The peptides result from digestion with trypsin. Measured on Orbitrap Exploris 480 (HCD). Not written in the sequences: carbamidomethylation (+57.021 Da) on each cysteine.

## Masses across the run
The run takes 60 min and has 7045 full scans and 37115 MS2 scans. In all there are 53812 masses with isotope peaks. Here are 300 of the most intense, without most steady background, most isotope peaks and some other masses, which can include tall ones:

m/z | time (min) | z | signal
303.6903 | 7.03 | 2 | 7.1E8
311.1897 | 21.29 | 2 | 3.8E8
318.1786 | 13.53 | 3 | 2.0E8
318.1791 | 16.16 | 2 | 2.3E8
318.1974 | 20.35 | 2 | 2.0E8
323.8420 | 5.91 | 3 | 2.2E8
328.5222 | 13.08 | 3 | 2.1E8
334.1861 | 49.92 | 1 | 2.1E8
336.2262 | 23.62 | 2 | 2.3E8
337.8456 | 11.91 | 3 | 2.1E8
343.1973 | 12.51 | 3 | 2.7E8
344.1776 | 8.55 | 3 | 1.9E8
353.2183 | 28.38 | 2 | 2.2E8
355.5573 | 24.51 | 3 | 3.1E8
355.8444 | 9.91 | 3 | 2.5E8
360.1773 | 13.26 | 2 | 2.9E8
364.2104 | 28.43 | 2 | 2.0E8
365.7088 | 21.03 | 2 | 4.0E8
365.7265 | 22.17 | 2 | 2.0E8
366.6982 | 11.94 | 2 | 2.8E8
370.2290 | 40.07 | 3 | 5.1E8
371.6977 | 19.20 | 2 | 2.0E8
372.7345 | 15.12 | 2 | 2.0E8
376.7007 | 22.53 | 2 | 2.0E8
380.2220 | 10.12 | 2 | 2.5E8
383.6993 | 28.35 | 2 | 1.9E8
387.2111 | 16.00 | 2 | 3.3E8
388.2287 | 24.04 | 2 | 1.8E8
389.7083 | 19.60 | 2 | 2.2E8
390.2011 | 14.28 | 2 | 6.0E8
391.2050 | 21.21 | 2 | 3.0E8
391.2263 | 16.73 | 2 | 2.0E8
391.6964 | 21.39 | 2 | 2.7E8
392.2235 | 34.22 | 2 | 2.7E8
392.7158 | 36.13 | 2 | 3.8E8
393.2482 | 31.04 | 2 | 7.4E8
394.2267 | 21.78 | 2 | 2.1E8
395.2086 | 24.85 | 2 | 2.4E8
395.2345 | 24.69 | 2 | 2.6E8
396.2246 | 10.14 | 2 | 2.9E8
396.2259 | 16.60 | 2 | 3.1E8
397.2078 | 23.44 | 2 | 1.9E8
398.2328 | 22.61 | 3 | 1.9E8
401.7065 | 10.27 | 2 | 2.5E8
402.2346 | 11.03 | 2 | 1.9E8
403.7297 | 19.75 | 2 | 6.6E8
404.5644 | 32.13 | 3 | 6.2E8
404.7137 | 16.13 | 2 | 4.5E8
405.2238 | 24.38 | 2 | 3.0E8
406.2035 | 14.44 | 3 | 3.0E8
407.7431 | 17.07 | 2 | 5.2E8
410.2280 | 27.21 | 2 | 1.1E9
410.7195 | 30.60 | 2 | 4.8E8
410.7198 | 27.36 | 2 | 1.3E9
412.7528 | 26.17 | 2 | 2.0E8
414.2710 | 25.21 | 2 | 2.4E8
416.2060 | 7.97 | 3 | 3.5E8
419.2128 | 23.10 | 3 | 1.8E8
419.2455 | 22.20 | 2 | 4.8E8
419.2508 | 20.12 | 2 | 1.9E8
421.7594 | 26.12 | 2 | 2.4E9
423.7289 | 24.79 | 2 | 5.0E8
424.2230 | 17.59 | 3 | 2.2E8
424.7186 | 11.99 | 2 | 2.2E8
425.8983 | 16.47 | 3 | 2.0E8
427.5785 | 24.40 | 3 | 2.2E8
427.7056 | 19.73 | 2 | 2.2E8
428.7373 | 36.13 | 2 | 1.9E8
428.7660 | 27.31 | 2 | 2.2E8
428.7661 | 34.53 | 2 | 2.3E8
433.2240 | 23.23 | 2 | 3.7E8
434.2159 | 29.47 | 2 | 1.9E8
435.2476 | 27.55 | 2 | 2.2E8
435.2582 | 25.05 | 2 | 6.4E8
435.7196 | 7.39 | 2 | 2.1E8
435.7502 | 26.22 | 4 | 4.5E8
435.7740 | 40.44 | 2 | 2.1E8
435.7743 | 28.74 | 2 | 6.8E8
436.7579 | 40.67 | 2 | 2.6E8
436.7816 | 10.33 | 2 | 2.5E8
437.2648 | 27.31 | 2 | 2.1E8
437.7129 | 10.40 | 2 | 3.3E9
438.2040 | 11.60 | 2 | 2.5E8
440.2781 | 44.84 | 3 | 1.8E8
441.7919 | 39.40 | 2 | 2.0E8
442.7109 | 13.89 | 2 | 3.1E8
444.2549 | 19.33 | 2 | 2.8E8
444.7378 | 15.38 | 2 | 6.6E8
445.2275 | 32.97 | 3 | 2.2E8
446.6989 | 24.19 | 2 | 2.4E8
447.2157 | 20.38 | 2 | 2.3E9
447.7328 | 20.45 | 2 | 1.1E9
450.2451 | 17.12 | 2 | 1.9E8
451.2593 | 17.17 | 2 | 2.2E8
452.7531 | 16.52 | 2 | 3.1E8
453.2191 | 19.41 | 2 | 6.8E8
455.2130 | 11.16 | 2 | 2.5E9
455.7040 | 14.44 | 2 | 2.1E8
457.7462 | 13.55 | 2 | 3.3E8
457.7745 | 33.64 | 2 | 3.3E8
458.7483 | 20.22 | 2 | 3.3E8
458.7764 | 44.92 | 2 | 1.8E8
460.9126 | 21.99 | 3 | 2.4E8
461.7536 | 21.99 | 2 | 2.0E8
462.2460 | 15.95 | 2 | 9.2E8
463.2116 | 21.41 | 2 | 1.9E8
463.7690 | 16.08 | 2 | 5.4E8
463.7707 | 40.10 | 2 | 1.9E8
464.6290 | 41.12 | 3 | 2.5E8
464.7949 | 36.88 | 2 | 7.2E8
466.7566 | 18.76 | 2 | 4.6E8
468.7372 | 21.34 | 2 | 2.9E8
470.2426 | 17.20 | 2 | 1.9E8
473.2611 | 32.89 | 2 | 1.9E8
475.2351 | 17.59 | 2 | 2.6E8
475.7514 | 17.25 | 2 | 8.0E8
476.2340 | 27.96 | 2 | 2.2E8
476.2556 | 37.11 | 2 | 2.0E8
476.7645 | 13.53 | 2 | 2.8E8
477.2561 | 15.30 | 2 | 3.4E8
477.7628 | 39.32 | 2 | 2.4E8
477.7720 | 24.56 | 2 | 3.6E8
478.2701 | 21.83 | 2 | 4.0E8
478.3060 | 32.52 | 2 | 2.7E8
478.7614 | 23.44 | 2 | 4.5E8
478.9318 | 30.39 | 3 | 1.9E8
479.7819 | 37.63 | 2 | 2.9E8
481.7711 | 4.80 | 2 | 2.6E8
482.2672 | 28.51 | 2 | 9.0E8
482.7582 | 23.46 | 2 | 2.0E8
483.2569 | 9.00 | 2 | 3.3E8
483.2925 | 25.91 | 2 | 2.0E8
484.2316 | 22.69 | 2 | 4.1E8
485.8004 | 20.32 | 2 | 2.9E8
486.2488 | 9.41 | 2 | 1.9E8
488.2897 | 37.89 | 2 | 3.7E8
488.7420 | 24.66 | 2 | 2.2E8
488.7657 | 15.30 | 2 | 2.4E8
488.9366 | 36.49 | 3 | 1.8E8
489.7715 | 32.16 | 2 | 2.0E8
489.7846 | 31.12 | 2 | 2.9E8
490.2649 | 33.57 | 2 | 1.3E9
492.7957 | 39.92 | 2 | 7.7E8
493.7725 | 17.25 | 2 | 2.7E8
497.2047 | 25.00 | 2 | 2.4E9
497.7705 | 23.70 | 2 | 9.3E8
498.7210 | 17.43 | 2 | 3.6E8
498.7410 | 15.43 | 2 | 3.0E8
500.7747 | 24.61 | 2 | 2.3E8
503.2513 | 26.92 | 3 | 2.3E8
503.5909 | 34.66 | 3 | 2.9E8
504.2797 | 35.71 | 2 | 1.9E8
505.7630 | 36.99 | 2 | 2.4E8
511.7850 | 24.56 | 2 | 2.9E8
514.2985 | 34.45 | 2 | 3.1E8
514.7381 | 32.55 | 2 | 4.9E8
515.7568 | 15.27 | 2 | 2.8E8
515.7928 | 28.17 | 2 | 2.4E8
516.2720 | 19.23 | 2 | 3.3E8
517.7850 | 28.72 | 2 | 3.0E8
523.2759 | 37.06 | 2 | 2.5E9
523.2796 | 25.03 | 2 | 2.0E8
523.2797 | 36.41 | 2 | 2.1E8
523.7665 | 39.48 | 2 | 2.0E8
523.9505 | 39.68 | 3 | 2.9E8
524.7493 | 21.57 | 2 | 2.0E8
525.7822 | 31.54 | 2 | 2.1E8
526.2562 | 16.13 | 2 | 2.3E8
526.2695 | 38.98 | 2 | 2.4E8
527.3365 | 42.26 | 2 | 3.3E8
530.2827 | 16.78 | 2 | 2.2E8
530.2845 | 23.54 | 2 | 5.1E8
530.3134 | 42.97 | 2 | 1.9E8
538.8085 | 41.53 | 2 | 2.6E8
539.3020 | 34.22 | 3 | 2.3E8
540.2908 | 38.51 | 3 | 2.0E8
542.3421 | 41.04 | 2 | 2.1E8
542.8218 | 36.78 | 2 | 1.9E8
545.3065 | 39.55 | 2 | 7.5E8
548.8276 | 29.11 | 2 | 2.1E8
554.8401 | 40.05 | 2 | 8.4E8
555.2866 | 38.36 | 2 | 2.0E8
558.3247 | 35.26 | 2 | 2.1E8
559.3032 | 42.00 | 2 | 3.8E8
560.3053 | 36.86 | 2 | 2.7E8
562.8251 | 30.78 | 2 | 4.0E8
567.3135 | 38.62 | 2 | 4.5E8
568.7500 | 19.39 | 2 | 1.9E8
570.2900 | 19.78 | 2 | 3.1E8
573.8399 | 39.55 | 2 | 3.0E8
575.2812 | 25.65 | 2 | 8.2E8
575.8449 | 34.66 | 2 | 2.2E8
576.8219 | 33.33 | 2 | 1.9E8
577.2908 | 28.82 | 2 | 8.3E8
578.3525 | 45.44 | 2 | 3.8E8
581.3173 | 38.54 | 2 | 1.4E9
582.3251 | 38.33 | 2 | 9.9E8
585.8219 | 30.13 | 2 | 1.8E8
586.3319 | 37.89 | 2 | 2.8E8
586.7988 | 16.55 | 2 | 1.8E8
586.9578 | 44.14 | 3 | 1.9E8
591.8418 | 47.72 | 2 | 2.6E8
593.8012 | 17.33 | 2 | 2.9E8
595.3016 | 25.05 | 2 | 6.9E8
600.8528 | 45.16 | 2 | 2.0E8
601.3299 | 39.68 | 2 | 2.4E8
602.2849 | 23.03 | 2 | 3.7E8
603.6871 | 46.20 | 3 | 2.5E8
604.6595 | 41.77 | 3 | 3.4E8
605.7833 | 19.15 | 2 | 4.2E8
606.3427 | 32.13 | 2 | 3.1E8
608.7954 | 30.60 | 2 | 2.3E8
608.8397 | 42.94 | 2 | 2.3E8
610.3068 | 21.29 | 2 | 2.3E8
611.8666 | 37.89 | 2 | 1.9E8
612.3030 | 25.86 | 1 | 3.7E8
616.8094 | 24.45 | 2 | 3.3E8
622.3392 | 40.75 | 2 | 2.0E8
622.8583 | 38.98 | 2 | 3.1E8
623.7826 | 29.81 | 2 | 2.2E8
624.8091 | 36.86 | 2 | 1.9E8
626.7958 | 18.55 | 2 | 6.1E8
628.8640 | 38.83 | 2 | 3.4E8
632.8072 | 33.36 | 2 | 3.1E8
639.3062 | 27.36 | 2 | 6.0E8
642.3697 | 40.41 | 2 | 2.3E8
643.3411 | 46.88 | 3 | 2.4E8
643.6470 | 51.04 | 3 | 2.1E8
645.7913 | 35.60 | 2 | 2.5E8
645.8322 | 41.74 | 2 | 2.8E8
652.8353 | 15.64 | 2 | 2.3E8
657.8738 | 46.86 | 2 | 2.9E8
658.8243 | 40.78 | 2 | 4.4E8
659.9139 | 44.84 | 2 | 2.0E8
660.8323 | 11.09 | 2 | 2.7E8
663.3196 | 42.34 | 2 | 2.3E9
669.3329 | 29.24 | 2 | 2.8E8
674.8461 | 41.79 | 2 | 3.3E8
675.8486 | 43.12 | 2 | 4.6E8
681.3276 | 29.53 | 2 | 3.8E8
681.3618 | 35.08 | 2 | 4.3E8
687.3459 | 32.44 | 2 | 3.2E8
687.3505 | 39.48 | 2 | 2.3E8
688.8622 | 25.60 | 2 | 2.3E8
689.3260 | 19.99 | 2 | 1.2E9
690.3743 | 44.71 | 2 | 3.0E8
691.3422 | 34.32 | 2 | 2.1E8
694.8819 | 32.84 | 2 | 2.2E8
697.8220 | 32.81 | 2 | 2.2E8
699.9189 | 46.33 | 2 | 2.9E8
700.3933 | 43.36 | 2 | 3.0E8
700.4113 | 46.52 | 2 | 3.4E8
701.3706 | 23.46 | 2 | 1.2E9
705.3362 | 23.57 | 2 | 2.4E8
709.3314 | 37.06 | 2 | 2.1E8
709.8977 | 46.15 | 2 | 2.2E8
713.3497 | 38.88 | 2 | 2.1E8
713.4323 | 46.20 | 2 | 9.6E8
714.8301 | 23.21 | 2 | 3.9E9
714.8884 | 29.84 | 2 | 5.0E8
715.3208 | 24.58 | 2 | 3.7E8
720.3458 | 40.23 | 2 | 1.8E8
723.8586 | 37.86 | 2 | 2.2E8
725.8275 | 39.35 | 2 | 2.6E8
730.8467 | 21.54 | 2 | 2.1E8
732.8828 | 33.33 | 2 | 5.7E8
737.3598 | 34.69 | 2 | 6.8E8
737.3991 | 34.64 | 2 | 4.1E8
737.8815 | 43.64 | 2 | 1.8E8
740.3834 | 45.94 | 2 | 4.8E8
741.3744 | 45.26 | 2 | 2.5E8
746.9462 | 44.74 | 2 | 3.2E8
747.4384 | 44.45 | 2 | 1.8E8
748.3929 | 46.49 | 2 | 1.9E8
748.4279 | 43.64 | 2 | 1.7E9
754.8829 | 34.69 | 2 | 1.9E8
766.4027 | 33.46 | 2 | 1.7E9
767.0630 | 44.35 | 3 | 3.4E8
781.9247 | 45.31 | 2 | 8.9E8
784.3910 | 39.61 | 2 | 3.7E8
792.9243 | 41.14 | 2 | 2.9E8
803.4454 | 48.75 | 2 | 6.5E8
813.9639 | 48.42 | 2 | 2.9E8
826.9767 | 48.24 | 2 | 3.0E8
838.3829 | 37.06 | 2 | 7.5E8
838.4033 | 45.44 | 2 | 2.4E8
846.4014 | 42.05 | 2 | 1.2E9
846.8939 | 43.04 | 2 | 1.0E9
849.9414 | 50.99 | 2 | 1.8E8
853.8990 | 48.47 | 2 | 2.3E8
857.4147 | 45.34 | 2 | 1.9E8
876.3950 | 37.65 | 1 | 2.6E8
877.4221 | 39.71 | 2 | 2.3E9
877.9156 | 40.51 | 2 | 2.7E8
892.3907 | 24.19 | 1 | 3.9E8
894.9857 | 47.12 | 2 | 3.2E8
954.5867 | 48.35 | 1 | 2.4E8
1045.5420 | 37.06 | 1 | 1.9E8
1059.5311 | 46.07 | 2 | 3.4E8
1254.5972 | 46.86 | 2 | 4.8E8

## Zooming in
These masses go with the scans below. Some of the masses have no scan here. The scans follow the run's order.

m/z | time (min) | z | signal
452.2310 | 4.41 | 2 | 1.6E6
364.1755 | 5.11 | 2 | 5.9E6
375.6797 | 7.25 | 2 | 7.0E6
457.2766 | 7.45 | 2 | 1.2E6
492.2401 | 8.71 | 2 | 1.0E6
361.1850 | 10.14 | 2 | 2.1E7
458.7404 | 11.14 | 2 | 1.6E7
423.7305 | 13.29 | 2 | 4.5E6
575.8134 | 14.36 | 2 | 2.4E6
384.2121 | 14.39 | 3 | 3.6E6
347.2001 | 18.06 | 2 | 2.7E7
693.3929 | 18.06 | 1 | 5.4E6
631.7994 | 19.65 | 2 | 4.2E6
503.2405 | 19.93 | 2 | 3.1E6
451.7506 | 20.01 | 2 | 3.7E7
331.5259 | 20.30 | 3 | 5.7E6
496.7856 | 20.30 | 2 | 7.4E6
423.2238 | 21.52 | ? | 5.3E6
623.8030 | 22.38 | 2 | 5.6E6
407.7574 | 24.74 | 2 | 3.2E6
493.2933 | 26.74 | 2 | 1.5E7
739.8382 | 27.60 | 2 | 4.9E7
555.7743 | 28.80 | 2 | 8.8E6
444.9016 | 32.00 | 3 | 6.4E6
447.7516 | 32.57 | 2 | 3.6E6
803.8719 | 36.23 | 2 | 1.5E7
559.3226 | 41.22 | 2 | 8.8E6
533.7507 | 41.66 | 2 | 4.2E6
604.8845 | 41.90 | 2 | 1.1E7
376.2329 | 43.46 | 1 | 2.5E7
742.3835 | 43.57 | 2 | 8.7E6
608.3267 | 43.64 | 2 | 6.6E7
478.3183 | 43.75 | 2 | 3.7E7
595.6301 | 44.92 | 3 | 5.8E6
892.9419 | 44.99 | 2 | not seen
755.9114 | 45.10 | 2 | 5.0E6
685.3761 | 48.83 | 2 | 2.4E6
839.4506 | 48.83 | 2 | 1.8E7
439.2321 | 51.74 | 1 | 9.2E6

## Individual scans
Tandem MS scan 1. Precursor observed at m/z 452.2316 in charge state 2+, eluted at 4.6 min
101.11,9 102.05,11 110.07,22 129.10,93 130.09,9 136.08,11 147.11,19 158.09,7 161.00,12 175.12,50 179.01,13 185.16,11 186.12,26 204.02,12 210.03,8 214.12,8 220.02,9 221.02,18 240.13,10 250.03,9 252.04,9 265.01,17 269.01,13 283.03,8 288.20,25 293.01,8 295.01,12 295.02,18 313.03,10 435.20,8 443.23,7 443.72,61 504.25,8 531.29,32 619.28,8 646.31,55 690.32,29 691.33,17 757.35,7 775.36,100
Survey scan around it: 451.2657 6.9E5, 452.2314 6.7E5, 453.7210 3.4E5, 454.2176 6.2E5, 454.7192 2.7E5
Peak annotations:
- 175.12: y1
- 288.20: y2
- 531.29: y4
- 646.31: y5
- 775.36: y6
- 158.09: y1-NH3
- 757.35: y6-H2O
- 240.13: b2-H2O
- 101.11: a1
- 443.72: precursor-NH3 2+
- 102.05: imm. E
Possible identities:
#1 KEDNELR	very high

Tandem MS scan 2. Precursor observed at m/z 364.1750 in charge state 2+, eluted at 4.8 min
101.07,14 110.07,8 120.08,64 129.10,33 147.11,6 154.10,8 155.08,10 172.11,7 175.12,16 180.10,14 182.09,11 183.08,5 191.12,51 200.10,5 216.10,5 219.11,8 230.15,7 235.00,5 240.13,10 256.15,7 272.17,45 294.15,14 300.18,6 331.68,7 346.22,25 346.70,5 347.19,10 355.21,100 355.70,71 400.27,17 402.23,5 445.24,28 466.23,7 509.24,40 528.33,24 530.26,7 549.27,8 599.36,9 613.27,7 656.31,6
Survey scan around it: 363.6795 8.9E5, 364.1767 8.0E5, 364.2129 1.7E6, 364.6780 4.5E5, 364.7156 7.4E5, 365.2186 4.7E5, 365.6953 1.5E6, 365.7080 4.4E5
Peak annotations: none made
Possible identities: no reliable match

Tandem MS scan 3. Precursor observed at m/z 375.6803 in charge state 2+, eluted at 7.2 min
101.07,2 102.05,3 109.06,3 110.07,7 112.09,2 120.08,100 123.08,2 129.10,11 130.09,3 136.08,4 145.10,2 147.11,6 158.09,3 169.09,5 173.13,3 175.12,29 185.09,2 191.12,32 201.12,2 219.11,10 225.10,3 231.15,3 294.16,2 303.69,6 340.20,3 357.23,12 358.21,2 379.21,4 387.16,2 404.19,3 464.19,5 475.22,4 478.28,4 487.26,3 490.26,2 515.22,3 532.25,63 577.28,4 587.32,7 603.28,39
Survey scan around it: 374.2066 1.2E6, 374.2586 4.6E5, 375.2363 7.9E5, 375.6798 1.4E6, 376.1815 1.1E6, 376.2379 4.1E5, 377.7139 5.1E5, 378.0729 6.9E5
Peak annotations:
- 175.12: y1
- 404.19: y3
- 475.22: y4
- 532.25: y5
- 603.28: y6
- 219.11: b2
- 158.09: y1-NH3
- 387.16: y3-NH3
- 515.22: y5-NH3
- 191.12: a2
- 112.09: imm. R-NH3
- 120.08: imm. F
Possible identities:
#1 FAGANDR	very high

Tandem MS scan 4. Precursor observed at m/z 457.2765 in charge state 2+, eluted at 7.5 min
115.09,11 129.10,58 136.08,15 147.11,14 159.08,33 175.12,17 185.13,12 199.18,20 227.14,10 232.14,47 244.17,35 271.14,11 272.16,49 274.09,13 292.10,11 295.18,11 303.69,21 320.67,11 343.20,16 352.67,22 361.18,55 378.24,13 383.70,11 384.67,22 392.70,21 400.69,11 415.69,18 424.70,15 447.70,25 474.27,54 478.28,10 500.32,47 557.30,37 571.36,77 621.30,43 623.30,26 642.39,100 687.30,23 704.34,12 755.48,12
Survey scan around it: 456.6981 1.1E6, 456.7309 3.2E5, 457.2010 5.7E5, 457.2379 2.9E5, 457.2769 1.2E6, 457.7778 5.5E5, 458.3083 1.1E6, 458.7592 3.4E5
Peak annotations:
- 147.11: y1
- 244.17: y2
- 500.32: y5
- 571.36: y6
- 642.39: y7
- 755.48: y8
- 378.24: y8 2+
- 159.08: b2
- 272.16: b3
- 343.20: b4
- 129.10: y1-H2O
- 227.14: y2-NH3
- 271.14: internal AAGA
Possible identities:
#1 TGLAAGAKPK	very high
Likely interfering peptide: GSM[+15.9949]M[+15.9949]IEGR [z=2] - y1 175.12, y2 232.14, b3 292.10, y3 361.18, y4 474.27, y5 621.30

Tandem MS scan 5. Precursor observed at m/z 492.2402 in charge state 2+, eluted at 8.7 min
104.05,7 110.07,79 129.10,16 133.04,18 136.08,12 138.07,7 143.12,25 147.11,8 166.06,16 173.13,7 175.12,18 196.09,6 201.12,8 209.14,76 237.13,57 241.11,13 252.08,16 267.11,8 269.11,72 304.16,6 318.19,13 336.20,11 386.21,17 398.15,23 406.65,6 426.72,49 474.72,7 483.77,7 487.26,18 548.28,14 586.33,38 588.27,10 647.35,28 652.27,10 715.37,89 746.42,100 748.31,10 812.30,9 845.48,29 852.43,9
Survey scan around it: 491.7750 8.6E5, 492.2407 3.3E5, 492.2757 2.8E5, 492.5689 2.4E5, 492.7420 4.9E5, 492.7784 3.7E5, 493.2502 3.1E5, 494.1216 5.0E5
Peak annotations:
- 175.12: y1
- 386.21: y4
- 487.26: y5
- 586.33: y6
- 715.37: y7
- 852.43: y8
- 426.72: y8 2+
- 269.11: b2
- 398.15: b3
- 241.11: a2
- 173.13: internal VT-CO
- 201.12: internal VT
- 267.11: internal HE
- 104.05: imm. M
- 110.07: imm. H
Possible identities:
#1 MHEVTPGGR	very high
Likely interfering peptide: HVVVSAGGTR [z=2] - b2 237.13, b3 336.20, y6 548.28, y7 647.35, y8 746.42, y9 845.48

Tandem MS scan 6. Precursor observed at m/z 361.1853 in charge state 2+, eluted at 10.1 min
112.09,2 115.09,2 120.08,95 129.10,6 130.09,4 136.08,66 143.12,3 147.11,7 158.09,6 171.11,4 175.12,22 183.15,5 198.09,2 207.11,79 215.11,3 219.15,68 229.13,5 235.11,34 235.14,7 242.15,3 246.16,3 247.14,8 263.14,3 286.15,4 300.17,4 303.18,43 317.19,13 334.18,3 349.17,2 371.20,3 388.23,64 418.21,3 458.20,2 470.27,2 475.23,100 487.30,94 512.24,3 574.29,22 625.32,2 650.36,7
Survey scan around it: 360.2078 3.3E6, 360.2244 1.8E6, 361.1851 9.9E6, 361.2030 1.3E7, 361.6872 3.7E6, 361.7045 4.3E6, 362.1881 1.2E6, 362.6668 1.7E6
Peak annotations:
- 175.12: y1
- 303.18: y3
- 418.21: y4
- 475.23: y5
- 574.29: y6
- 247.14: b2
- 158.09: y1-NH3
- 215.11: y2-NH3
- 458.20: y5-NH3
- 286.15: b3-H2O
- 219.15: a2
- 112.09: imm. R-NH3
- 120.08: imm. F
Possible identities:
#1 FVGDAGR	very high

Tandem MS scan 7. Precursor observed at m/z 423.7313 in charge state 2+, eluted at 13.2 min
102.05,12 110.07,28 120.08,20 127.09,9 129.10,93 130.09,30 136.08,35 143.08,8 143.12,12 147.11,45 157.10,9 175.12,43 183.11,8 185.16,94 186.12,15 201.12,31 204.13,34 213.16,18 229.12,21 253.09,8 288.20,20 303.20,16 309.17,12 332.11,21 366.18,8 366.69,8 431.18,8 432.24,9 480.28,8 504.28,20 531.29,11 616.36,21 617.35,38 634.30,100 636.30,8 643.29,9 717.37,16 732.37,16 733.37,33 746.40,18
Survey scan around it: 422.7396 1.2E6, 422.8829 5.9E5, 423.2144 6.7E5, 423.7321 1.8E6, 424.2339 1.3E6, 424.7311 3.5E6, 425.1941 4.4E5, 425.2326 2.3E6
Peak annotations:
- 147.11: y1
- 204.13: y2
- 303.20: y3
- 432.24: y4
- 634.30: y6
- 733.37: y7
- 213.16: b2
- 129.10: y1-H2O
- 130.09: y1-NH3
- 186.12: y2-H2O
- 185.16: a2
- 332.11: internal SDE
- 431.18: internal VSDE
- 102.05: imm. E
Possible identities:
#1 LVSDEVGK	very high

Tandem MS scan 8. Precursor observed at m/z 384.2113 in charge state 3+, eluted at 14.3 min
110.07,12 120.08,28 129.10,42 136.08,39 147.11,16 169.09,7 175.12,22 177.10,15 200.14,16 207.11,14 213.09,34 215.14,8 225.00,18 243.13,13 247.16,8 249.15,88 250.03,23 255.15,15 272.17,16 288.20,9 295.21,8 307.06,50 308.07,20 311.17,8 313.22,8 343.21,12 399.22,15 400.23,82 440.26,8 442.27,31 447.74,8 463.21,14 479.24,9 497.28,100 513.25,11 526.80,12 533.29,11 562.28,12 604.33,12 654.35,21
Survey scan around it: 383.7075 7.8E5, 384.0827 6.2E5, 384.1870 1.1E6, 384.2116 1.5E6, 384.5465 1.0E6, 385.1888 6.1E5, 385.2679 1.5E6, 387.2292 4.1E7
Peak annotations:
- 175.12: y1
- 272.17: y2
- 343.21: y3
- 400.23: y4
- 497.28: y5
- 249.15: y5 2+
- 200.14: b2
- 313.22: b3
- 442.27: b4
- 654.35: b6
- 255.15: y2-NH3
- 295.21: b3-H2O
- 213.09: internal PD
- 215.14: internal IE-CO
- 243.13: internal IE
Possible identities:
#1 AKIEPDPGAPR	very high

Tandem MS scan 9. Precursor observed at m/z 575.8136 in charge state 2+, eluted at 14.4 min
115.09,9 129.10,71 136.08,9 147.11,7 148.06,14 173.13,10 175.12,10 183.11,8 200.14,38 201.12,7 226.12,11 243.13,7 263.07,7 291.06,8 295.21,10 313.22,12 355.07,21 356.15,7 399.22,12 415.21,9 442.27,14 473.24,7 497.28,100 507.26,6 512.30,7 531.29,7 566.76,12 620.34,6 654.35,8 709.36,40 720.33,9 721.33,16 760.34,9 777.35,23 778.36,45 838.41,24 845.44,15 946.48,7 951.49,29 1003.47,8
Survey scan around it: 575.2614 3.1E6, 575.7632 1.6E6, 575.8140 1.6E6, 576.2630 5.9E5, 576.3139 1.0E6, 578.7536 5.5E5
Same neutral mass as scan 8, in a different charge state and at about the same time. Shared peaks include that scan's b2, b3, b4, b6, y1 and y5.
Peak annotations:
- 175.12: y1
- 497.28: y5
- 709.36: y7
- 838.41: y8
- 951.49: y9
- 200.14: b2
- 313.22: b3
- 442.27: b4
- 654.35: b6
- 531.29: y10-H2O 2+
- 183.11: b2-NH3
- 295.21: b3-H2O
- 226.12: internal PGA
- 243.13: internal IE
Possible identities:
#1 AKIEPDPGAPR	very high

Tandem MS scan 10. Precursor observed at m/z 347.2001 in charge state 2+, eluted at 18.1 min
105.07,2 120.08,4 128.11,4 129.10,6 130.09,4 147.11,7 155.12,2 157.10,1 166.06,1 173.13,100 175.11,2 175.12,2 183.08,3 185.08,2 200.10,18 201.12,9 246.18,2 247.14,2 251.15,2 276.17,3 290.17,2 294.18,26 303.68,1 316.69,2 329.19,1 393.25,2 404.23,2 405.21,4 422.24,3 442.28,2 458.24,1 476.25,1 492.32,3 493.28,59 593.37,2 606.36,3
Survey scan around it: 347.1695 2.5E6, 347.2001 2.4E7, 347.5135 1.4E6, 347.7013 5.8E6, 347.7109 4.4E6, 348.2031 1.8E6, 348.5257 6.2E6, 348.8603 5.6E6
Peak annotations:
- 147.11: y1
- 294.18: y2
- 422.24: y4
- 493.28: y5
- 247.14: y5 2+
- 606.36: y6
- 303.68: y6 2+
- 201.12: b2
- 129.10: y1-H2O
- 130.09: y1-NH3
- 276.17: y2-H2O
- 404.23: y4-H2O
- 405.21: y4-NH3
- 476.25: y5-NH3
- 173.13: a2
- 200.10: internal AGA
- 120.08: imm. F
Possible identities:
#1 SLAGAFK	high

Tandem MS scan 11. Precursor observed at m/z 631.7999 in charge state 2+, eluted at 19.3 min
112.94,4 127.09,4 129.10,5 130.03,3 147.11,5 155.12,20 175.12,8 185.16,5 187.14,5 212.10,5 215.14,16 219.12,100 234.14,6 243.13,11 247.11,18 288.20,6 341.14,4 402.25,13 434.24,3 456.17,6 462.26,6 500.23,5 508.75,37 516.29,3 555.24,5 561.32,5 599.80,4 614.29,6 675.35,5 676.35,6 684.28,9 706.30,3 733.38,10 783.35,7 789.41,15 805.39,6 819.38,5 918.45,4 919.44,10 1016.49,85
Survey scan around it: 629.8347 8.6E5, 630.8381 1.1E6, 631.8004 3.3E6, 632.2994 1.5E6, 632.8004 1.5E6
Peak annotations:
- 147.11: y1
- 234.14: y2
- 462.26: y4
- 561.32: y5
- 676.35: y6
- 805.39: y7
- 919.44: y8
- 1016.49: y9
- 508.75: y9 2+
- 247.11: b2
- 129.10: y1-H2O
- 500.23: y9-NH3 2+
- 219.12: a2
- 599.80: precursor-CH4SO 2+
- 212.10: internal PN
- 341.14: internal PNE
- 456.17: internal PNED
- 555.24: internal PNEDV
- 684.28: internal PNEDVE
Possible identities:
#1 M[+15.9949]VPNEDVEVSK	very high

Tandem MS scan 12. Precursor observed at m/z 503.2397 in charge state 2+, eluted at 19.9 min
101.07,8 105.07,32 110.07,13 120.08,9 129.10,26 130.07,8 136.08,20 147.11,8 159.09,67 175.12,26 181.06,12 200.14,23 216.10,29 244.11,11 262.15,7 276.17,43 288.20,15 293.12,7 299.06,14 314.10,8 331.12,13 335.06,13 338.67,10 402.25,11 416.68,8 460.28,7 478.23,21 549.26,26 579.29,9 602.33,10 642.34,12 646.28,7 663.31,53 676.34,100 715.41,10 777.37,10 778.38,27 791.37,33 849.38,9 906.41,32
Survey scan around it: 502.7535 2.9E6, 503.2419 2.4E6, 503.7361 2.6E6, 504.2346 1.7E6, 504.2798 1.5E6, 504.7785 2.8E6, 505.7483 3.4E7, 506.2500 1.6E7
Peak annotations:
- 175.12: y1
- 276.17: y2
- 478.23: y4
- 549.26: y5
- 663.31: y6
- 849.38: y7
- 906.41: y8
- 646.28: y6-NH3
- 416.68: y7-NH3 2+
- 129.10: a2
- 159.09: imm. W
Possible identities:
#1 VGWNASDTR	very high

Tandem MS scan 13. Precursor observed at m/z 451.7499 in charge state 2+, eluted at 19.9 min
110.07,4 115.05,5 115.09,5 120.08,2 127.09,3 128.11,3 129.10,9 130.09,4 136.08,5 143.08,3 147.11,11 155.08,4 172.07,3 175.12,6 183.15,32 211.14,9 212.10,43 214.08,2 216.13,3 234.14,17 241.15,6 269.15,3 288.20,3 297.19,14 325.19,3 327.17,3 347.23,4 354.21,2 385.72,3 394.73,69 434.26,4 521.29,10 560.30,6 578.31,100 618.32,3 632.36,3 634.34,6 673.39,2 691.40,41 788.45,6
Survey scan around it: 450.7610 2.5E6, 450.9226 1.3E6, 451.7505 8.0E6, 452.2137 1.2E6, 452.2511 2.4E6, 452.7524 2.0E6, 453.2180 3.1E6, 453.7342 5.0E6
Peak annotations:
- 147.11: y1
- 234.14: y2
- 347.23: y3
- 434.26: y4
- 521.29: y5
- 578.31: y6
- 691.40: y7
- 788.45: y8
- 394.73: y8 2+
- 115.05: b2
- 212.10: b3
- 325.19: b4
- 129.10: y1-H2O
- 130.09: y1-NH3
- 216.13: y2-H2O
- 560.30: y6-H2O
- 673.39: y7-H2O
- 385.72: y8-H2O 2+
- 297.19: a4
- 127.09: internal GP-CO
- 155.08: internal GP
- 183.15: internal PL-CO
- 211.14: internal PL
Possible identities:
#1 GGPLGSSLSK	very high

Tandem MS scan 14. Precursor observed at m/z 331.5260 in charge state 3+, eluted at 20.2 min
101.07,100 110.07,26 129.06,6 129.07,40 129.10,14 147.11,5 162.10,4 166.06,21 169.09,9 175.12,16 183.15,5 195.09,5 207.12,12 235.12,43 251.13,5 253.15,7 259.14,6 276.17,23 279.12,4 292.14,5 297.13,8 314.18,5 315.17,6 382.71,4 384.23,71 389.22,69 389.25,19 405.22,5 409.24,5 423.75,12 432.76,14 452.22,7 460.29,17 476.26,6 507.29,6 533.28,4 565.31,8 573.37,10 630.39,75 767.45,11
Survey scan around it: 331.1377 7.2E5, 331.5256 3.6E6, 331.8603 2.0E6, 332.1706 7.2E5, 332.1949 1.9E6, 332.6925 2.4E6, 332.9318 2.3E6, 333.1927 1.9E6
Peak annotations:
- 175.12: y1
- 276.17: y2
- 389.25: y3
- 460.29: y4
- 573.37: y5
- 630.39: y6
- 767.45: y7
- 384.23: y7 2+
- 432.76: y8 2+
- 129.07: b2
- 533.28: b6
- 259.14: y2-NH3
- 423.75: y8-H2O 2+
- 101.07: a2
- 195.09: internal HG
- 207.12: internal PH-CO
- 235.12: internal PH
- 292.14: internal PHG
- 405.22: internal PHGL
- 476.26: internal PHGLA
- 110.07: imm. H
Possible identities:
#1 GAPHGLALTR	very high

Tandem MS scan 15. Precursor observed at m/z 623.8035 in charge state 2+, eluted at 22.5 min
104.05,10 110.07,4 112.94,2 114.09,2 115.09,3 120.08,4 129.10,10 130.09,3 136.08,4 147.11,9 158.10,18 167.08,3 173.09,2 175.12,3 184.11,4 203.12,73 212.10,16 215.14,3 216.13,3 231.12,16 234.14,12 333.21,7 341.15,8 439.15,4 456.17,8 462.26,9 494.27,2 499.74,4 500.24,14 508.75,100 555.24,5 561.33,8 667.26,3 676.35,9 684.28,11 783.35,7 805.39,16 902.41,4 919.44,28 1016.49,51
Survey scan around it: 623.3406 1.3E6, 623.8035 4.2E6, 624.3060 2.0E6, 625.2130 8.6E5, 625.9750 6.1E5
Compared with scan 11, this peptide measures about 15.99 Da lighter. Shared peaks include scan 11's y2, y4, y5, y6, y7, y8, y9 and y9 2+. Moved by the same mass: that scan's b2 to 231.12.
Peak annotations:
- 147.11: y1
- 234.14: y2
- 333.21: y3
- 462.26: y4
- 561.33: y5
- 676.35: y6
- 805.39: y7
- 919.44: y8
- 1016.49: y9
- 508.75: y9 2+
- 231.12: b2
- 129.10: y1-H2O
- 130.09: y1-NH3
- 216.13: y2-H2O
- 902.41: y8-NH3
- 499.74: y9-H2O 2+
- 500.24: y9-NH3 2+
- 203.12: a2
- 184.11: internal PN-CO
- 212.10: internal PN
- 341.15: internal PNE
- 456.17: internal PNED
- 555.24: internal PNEDV
- 684.28: internal PNEDVE
- 104.05: imm. M
Possible identities:
#1 MVPNEDVEVSK	very high

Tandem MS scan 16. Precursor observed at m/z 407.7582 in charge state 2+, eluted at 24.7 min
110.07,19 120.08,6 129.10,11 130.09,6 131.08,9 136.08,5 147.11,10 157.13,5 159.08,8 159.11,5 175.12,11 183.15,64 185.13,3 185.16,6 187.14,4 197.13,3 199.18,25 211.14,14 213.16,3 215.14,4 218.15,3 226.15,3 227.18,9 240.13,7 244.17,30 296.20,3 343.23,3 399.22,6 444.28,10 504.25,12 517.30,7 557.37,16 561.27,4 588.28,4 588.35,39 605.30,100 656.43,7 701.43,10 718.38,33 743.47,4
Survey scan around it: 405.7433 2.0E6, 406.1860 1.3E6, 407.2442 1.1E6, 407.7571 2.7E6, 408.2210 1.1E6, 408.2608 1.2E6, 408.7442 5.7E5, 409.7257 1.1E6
Peak annotations: none made
Possible identities: unidentified

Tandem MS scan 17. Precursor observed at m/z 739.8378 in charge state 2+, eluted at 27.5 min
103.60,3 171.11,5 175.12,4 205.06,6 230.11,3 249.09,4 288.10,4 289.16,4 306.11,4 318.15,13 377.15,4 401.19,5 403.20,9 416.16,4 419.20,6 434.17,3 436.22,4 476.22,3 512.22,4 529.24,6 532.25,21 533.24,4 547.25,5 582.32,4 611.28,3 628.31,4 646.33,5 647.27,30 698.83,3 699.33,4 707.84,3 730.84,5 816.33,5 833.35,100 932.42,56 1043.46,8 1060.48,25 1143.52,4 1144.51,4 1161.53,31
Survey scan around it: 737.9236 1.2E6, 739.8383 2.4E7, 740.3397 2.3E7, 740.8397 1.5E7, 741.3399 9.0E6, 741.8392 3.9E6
Peak annotations:
- 175.12: y1
- 289.16: y2
- 403.20: y3
- 532.25: y4
- 647.27: y5
- 833.35: y6
- 932.42: y7
- 1060.48: y8
- 1161.53: y9
- 171.11: b2
- 318.15: b3
- 419.20: b4
- 547.25: b5
- 816.33: y6-NH3
- 1043.46: y8-NH3
- 1143.52: y9-H2O
- 1144.51: y9-NH3
- 401.19: b4-H2O
- 529.24: b5-H2O
- 582.32: b6-CH4SO
- 628.31: b6-H2O
- 707.84: precursor-CH4SO 2+
- 730.84: precursor-H2O 2+
- 205.06: internal GM[+15.9949]
- 230.11: internal TQ
- 249.09: internal M[+15.9949]T
- 288.10: internal GM[+15.9949]T-H2O
- 306.11: internal GM[+15.9949]T
- 377.15: internal M[+15.9949]TQ
- 434.17: internal GM[+15.9949]TQ
- 476.22: internal M[+15.9949]TQV
Possible identities:
#1 LGM[+15.9949]TQVWDENNR	very high

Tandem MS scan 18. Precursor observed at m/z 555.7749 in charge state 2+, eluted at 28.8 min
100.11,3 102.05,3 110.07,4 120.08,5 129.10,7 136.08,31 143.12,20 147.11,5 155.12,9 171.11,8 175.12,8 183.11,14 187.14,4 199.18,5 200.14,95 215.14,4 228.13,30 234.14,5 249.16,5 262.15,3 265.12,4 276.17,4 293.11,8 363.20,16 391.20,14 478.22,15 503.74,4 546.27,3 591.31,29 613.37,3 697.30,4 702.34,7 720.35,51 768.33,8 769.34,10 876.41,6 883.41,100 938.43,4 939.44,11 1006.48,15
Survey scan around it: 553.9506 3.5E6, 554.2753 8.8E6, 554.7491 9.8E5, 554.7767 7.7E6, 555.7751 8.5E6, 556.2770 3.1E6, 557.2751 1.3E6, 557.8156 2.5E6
Peak annotations:
- 175.12: y1
- 262.15: y2
- 363.20: y3
- 478.22: y4
- 591.31: y5
- 720.35: y6
- 883.41: y7
- 228.13: b2
- 391.20: b3
- 702.34: y6-H2O
- 200.14: a2
- 265.12: internal YE-CO
- 293.11: internal YE
- 102.05: imm. E
- 136.08: imm. Y
Possible identities:
#1 NLYEIDTSR	very high

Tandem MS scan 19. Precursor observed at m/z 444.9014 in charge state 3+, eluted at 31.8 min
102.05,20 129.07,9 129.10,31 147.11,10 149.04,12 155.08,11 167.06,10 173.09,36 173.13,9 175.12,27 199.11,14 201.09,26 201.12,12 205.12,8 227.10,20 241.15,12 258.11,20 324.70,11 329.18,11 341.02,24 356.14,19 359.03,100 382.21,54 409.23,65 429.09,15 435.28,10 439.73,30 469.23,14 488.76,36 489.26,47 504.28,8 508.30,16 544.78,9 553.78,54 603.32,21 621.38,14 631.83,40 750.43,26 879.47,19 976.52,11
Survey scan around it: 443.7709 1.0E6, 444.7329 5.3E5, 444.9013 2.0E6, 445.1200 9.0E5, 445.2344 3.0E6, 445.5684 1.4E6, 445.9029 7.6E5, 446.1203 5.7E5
Peak annotations:
- 175.12: y1
- 409.23: y3
- 205.12: y3 2+
- 508.30: y4
- 621.38: y5
- 750.43: y6
- 879.47: y7
- 976.52: y8
- 488.76: y8 2+
- 201.09: b2
- 258.11: b3
- 173.09: a2
- 356.14: internal PEE
- 469.23: internal PEEL
- 102.05: imm. E
Possible identities:
#1 AEGVPEELVPHR	very high

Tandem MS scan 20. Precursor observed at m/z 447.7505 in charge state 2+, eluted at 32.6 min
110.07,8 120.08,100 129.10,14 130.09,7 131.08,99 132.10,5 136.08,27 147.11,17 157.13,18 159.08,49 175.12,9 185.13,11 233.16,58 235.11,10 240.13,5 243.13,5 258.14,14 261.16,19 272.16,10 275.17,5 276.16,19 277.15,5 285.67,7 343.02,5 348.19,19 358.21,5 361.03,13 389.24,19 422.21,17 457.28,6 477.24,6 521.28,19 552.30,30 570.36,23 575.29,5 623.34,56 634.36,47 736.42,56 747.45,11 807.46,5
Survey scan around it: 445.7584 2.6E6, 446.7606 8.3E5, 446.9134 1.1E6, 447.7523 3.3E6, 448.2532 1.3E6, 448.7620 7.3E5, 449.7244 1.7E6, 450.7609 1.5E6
Peak annotations:
- 147.11: y1
- 276.16: y2
- 389.24: y3
- 552.30: y4
- 623.34: y5
- 736.42: y6
- 807.46: y7
- 159.08: b2
- 272.16: b3
- 129.10: y1-H2O
- 130.09: y1-NH3
- 258.14: y2-H2O
- 131.08: a2
- 157.13: internal AL-CO
- 185.13: internal AL
- 235.11: internal AY
- 243.13: internal LE
- 277.15: internal YL
- 348.19: internal LAY
- 477.24: internal AYLE
- 136.08: imm. Y
Possible identities:
#1 SALAYLEK	very high

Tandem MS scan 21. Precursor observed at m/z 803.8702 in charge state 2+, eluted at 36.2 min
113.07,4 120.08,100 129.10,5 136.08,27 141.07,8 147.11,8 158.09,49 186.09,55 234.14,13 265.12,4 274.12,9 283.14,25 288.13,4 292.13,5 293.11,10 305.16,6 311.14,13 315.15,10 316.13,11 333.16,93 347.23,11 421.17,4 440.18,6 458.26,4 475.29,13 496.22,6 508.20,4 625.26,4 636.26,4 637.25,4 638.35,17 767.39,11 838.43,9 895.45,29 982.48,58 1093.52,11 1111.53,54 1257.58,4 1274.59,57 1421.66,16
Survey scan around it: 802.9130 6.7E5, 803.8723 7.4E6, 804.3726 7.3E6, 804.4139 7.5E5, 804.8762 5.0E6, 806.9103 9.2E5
Peak annotations:
- 147.11: y1
- 234.14: y2
- 347.23: y3
- 475.29: y4
- 638.35: y5
- 767.39: y6
- 838.43: y7
- 895.45: y8
- 982.48: y9
- 1111.53: y10
- 1274.59: y11
- 1421.66: y12
- 186.09: b2
- 333.16: b3
- 496.22: b4
- 625.26: b5
- 129.10: y1-H2O
- 458.26: y4-NH3
- 1093.52: y10-H2O
- 315.15: b3-H2O
- 316.13: b3-NH3
- 158.09: a2
- 305.16: a3
- 265.12: internal YE-CO
- 283.14: internal FY-CO
- 292.13: internal YQ
- 293.11: internal YE
- 311.14: internal FY
- 421.17: internal EYQ
- 440.18: internal FYE
- 120.08: imm. F
- 136.08: imm. Y
Possible identities:
#1 NAFYESGAEYQLSK	very high

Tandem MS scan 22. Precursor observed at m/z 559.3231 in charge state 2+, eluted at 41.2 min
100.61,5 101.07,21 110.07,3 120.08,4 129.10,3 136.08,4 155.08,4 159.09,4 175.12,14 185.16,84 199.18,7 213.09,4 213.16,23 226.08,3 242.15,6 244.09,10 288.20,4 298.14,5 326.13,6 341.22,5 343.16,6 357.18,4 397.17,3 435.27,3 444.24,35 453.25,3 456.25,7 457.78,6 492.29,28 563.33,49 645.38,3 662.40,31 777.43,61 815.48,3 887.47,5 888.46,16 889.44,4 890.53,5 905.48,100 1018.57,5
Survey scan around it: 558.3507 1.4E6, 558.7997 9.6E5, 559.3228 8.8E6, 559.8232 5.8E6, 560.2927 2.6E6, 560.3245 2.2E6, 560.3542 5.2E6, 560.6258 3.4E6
Peak annotations:
- 175.12: y1
- 288.20: y2
- 435.27: y3
- 492.29: y4
- 563.33: y5
- 662.40: y6
- 777.43: y7
- 905.48: y8
- 453.25: y8 2+
- 1018.57: y9
- 213.16: b2
- 341.22: b3
- 456.25: b4
- 645.38: y6-NH3
- 887.47: y8-H2O
- 888.46: y8-NH3
- 444.24: y8-H2O 2+
- 185.16: a2
- 242.15: internal IQ
- 244.09: internal QD
- 343.16: internal QDV
- 357.18: internal IQD
- 101.07: imm. Q
- 120.08: imm. F
Possible identities:
#1 VIQDVAGFIR	very high

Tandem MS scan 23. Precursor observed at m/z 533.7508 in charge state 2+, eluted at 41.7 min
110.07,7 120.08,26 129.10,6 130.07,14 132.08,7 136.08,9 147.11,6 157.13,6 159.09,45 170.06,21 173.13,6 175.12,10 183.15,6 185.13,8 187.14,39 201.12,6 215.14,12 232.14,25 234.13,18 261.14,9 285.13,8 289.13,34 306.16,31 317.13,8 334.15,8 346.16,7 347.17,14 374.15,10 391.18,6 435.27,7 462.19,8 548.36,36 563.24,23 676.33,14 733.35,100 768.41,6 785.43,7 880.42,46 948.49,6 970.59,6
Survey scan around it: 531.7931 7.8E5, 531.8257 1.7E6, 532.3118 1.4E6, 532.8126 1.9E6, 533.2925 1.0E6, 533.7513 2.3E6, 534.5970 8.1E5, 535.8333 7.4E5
Peak annotations:
- 175.12: y1
- 232.14: y2
- 347.17: y3
- 462.19: y4
- 563.24: y5
- 676.33: y6
- 733.35: y7
- 880.42: y8
- 334.15: b2
- 391.18: b3
- 306.16: a2
- 187.14: internal LT-CO
- 215.14: internal LT
- 120.08: imm. F
- 159.09: imm. W
Possible identities:
#1 WFGLTDDGR	very high

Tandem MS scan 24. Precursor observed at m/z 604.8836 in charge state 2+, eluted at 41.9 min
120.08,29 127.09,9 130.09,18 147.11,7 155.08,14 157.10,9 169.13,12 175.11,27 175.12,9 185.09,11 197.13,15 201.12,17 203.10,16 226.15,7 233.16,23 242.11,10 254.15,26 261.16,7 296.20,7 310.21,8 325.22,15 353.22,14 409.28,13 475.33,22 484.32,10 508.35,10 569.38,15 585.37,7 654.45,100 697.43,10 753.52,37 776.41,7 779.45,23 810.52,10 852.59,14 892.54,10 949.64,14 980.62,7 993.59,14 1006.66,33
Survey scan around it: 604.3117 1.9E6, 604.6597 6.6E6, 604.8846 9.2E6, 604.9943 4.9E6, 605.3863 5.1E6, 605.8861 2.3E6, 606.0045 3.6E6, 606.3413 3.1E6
Peak annotations:
- 147.11: y1
- 654.45: y6
- 753.52: y7
- 852.59: y8
- 949.64: y9
- 475.33: y9 2+
- 1006.66: y10
- 203.10: b2
- 130.09: y1-NH3
- 185.09: b2-H2O
- 242.11: b3-H2O
- 175.11: a2
- 127.09: internal GP-CO
- 155.08: internal GP
- 169.13: internal PV-CO
- 197.13: internal PV
- 254.15: internal GPV
- 296.20: internal PVV
- 310.21: internal PVI
- 353.22: internal GPVV
- 409.28: internal VPVI
- 508.35: internal PVIVV
Possible identities:
#1 TTGPVVPVIVVK	very high

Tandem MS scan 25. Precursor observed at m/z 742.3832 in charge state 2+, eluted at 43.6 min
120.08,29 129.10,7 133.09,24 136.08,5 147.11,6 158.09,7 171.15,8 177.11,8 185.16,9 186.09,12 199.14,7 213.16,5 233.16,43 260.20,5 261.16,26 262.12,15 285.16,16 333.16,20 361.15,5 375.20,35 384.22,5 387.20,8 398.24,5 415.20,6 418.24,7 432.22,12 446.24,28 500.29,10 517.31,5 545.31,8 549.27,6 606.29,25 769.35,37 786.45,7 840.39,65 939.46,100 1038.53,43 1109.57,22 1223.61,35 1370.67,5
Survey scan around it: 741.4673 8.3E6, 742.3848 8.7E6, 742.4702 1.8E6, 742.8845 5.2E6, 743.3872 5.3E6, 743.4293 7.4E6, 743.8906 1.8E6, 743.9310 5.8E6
Peak annotations:
- 147.11: y1
- 260.20: y2
- 549.27: y4
- 606.29: y5
- 769.35: y6
- 840.39: y7
- 939.46: y8
- 1038.53: y9
- 1109.57: y10
- 1223.61: y11
- 1370.67: y12
- 261.16: b2
- 375.20: b3
- 446.24: b4
- 545.31: b5
- 129.10: y1-H2O
- 233.16: a2
- 418.24: a4
- 517.31: a5
- 158.09: internal NA-CO
- 171.15: internal VV-CO
- 186.09: internal NA
- 199.14: internal VV
- 262.12: internal FN
- 285.16: internal NAV
- 333.16: internal FNA
- 384.22: internal NAVV
- 432.22: internal FNAV
- 120.08: imm. F
- 136.08: imm. Y
Possible identities:
#1 IFNAVVAYGCELK	very high

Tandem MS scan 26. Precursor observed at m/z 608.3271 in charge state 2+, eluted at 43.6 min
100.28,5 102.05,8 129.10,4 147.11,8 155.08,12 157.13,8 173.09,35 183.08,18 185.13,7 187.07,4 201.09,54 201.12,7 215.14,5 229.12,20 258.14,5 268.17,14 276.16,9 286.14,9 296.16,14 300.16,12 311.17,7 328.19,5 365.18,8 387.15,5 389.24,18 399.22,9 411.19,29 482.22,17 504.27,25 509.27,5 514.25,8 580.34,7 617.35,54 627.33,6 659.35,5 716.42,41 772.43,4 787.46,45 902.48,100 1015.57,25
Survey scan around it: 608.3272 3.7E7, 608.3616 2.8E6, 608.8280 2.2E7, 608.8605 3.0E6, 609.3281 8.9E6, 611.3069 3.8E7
Peak annotations:
- 147.11: y1
- 276.16: y2
- 389.24: y3
- 504.27: y4
- 617.35: y5
- 716.42: y6
- 787.46: y7
- 902.48: y8
- 1015.57: y9
- 201.09: b2
- 129.10: y1-H2O
- 258.14: y2-H2O
- 183.08: b2-H2O
- 296.16: b3-H2O
- 411.19: b4-H2O
- 482.22: b5-H2O
- 102.05: a1
- 173.09: a2
- 157.13: internal AI-CO
- 185.13: internal AI
- 187.07: internal DA
- 201.12: internal ID-CO
- 229.12: internal ID
- 286.14: internal DAV
- 300.16: internal AID
- 328.19: internal VLD
- 399.22: internal IDAV
Possible identities:
#1 EAIDAVLDLEK	very high

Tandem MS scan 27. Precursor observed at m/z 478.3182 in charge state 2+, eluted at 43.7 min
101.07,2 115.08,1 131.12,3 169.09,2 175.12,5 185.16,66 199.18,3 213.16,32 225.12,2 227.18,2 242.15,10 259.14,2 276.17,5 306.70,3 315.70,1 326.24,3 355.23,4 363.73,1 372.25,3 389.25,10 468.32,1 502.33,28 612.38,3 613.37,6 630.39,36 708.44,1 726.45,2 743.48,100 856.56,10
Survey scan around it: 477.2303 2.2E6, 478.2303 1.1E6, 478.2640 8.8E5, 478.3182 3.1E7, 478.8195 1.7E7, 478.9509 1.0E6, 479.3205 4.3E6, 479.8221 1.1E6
Peak annotations:
- 175.12: y1
- 276.17: y2
- 389.25: y3
- 502.33: y4
- 630.39: y5
- 315.70: y5 2+
- 743.48: y6
- 372.25: y6 2+
- 856.56: y7
- 213.16: b2
- 326.24: b3
- 259.14: y2-NH3
- 612.38: y5-H2O
- 613.37: y5-NH3
- 306.70: y5-H2O 2+
- 726.45: y6-NH3
- 363.73: y6-NH3 2+
- 185.16: a2
- 199.18: internal IL-CO
- 227.18: internal IL
- 242.15: internal LQ
- 355.23: internal ILQ
- 468.32: internal ILQL
- 101.07: imm. Q
Possible identities:
#1 VILQLLTR	very high

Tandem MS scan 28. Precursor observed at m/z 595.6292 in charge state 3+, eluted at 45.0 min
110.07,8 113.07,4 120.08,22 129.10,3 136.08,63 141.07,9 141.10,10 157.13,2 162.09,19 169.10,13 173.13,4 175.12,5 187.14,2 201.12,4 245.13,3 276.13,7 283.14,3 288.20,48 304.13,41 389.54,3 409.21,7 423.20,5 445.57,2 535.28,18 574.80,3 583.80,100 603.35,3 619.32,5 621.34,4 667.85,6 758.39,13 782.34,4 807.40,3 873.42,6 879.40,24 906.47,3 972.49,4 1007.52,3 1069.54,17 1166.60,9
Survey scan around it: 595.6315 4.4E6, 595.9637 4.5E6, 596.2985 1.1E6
Peak annotations:
- 175.12: y1
- 288.20: y2
- 621.34: y5
- 758.39: y6
- 873.42: y7
- 972.49: y8
- 1069.54: y9
- 535.28: y9 2+
- 1166.60: y10
- 583.80: y10 2+
- 619.32: y11 2+
- 667.85: y12 2+
- 141.07: b2
- 304.13: b3
- 574.80: y10-H2O 2+
- 113.07: a2
- 276.13: a3
- 141.10: internal PA-CO
- 169.10: internal PA
- 245.13: internal FP
- 409.21: internal PPVD
- 110.07: imm. H
- 120.08: imm. F
- 136.08: imm. Y
Possible identities:
#1 [+26.0157]-GGYFPAPPVDHFADLR	high

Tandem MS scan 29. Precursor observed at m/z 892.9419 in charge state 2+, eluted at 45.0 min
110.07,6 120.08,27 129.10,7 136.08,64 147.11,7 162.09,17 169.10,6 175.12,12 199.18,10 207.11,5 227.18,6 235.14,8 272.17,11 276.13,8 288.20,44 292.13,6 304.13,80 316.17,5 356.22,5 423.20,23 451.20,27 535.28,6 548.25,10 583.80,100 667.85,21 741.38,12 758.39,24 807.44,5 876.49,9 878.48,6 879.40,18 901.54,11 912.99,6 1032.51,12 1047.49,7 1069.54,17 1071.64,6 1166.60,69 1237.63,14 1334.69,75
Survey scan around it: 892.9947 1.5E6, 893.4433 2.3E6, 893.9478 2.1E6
Same neutral mass as scan 28, at another charge and at about the same time. Shared peaks include scan 28's y1, y2, y6, y9, y9 2+, y10, y10 2+ and y12 2+.
Peak annotations:
- 175.12: y1
- 288.20: y2
- 758.39: y6
- 1069.54: y9
- 535.28: y9 2+
- 1166.60: y10
- 583.80: y10 2+
- 1237.63: y11
- 1334.69: y12
- 667.85: y12 2+
- 741.38: y13 2+
- 304.13: b3
- 451.20: b4
- 548.25: b5
- 276.13: a3
- 423.20: a4
- 169.10: internal PA
- 316.17: internal FPA
- 110.07: imm. H
- 120.08: imm. F
- 136.08: imm. Y
Possible identities:
#1 [+26.0157]-GGYFPAPPVDHFADLR	moderate

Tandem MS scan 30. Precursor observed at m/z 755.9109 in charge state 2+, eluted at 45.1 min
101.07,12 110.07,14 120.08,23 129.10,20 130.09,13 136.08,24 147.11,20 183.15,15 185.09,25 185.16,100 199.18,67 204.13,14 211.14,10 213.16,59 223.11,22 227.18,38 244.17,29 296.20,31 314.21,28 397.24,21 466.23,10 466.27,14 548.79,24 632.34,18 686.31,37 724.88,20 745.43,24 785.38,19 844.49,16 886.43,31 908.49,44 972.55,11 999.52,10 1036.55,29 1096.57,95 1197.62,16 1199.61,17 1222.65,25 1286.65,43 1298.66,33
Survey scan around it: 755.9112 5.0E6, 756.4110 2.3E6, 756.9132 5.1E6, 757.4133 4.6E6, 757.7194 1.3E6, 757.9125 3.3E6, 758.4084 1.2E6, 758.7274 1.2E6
Peak annotations:
- 147.11: y1
- 204.13: y2
- 466.23: y4
- 686.31: y6
- 785.38: y7
- 886.43: y8
- 999.52: y9
- 1096.57: y10
- 548.79: y10 2+
- 1197.62: y11
- 1298.66: y12
- 213.16: b2
- 314.21: b3
- 129.10: y1-H2O
- 130.09: y1-NH3
- 296.20: b3-H2O
- 397.24: b4-H2O
- 185.16: a2
- 183.15: internal PL-CO
- 211.14: internal PL
- 120.08: imm. F
- 136.08: imm. Y
Possible identities:
#1 VITTPLTVGYFDGK	very high

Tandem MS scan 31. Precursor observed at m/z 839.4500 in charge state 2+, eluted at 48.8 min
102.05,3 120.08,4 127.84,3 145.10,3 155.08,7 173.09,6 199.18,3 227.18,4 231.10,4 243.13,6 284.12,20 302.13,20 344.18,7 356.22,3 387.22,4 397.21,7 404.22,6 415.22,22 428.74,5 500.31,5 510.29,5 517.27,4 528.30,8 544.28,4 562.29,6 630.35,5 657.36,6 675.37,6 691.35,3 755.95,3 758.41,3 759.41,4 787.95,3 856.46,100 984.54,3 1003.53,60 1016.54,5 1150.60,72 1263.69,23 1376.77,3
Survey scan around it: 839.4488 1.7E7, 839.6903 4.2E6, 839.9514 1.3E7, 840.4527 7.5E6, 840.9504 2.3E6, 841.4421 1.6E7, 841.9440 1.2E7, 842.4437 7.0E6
Peak annotations:
- 404.22: y4
- 759.41: y7
- 856.46: y8
- 428.74: y8 2+
- 1003.53: y9
- 1150.60: y10
- 1263.69: y11
- 1376.77: y12
- 173.09: b2
- 302.13: b3
- 415.22: b4
- 528.30: b5
- 675.37: b6
- 155.08: b2-H2O
- 284.12: b3-H2O
- 397.21: b4-H2O
- 510.29: b5-H2O
- 657.36: b6-H2O
- 145.10: a2
- 387.22: a4
- 500.31: a5
- 199.18: internal LL-CO
- 227.18: internal LL
- 231.10: internal TE
- 243.13: internal EL
- 344.18: internal TEL
- 356.22: internal ELL
- 102.05: imm. E
- 120.08: imm. F
Possible identities:
#1 ATELLFFPQNITAGR	very high

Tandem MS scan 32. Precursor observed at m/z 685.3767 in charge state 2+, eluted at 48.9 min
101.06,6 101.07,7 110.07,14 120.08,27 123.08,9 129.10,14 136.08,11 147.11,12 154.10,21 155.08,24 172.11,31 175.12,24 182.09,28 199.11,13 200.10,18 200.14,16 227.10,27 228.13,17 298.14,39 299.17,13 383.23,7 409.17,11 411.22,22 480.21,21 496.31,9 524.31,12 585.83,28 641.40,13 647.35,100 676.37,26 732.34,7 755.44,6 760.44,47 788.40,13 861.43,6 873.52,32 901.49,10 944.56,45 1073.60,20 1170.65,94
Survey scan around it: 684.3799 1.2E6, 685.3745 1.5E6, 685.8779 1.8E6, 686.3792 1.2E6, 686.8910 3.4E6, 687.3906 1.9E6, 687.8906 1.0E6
Peak annotations:
- 175.12: y1
- 647.35: y5
- 760.44: y6
- 873.52: y7
- 944.56: y8
- 1073.60: y9
- 1170.65: y10
- 585.83: y10 2+
- 200.10: b2
- 182.09: b2-H2O
- 409.17: b4-NH3
- 480.21: b5-NH3
- 101.07: a1
- 172.11: a2
- 676.37: precursor-H2O 2+
- 199.11: internal PE-CO
- 227.10: internal PE
- 298.14: internal APE
- 411.22: internal PEAL
- 524.31: internal PEALL
- 120.08: imm. F
Possible identities:
#1 QAPEALLPLFDR	very high

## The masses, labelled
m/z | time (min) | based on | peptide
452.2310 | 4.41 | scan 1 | KEDNELR
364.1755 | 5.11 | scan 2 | unlabelled
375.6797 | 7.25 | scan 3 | FAGANDR
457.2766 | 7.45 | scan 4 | TGLAAGAKPK
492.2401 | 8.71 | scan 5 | MHEVTPGGR
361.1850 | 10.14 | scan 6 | FVGDAGR
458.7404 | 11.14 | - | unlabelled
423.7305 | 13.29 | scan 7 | LVSDEVGK
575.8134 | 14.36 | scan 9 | AKIEPDPGAPR
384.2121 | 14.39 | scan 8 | AKIEPDPGAPR
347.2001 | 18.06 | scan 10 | SLAGAFK
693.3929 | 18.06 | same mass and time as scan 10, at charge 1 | SLAGAFK
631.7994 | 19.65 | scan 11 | M[+15.9949]VPNEDVEVSK
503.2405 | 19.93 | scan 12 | VGWNASDTR
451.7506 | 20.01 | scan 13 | GGPLGSSLSK
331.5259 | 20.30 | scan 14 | GAPHGLALTR
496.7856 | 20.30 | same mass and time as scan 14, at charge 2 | GAPHGLALTR
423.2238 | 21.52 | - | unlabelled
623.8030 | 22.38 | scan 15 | MVPNEDVEVSK
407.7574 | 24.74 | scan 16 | unlabelled
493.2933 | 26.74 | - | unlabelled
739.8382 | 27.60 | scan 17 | LGM[+15.9949]TQVWDENNR
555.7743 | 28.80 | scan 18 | NLYEIDTSR
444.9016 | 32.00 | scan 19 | AEGVPEELVPHR
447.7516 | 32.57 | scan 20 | SALAYLEK
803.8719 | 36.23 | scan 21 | NAFYESGAEYQLSK
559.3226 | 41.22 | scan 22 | VIQDVAGFIR
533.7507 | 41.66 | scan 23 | WFGLTDDGR
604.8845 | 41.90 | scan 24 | TTGPVVPVIVVK
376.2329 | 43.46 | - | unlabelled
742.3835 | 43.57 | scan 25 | IFNAVVAYGCELK
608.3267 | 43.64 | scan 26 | EAIDAVLDLEK
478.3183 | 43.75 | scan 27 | VILQLLTR
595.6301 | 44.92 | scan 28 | [+26.0157]-GGYFPAPPVDHFADLR
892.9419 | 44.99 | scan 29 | [+26.0157]-GGYFPAPPVDHFADLR (uncertain)
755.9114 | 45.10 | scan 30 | VITTPLTVGYFDGK
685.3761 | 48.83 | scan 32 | QAPEALLPLFDR
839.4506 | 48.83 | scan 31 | ATELLFFPQNITAGR
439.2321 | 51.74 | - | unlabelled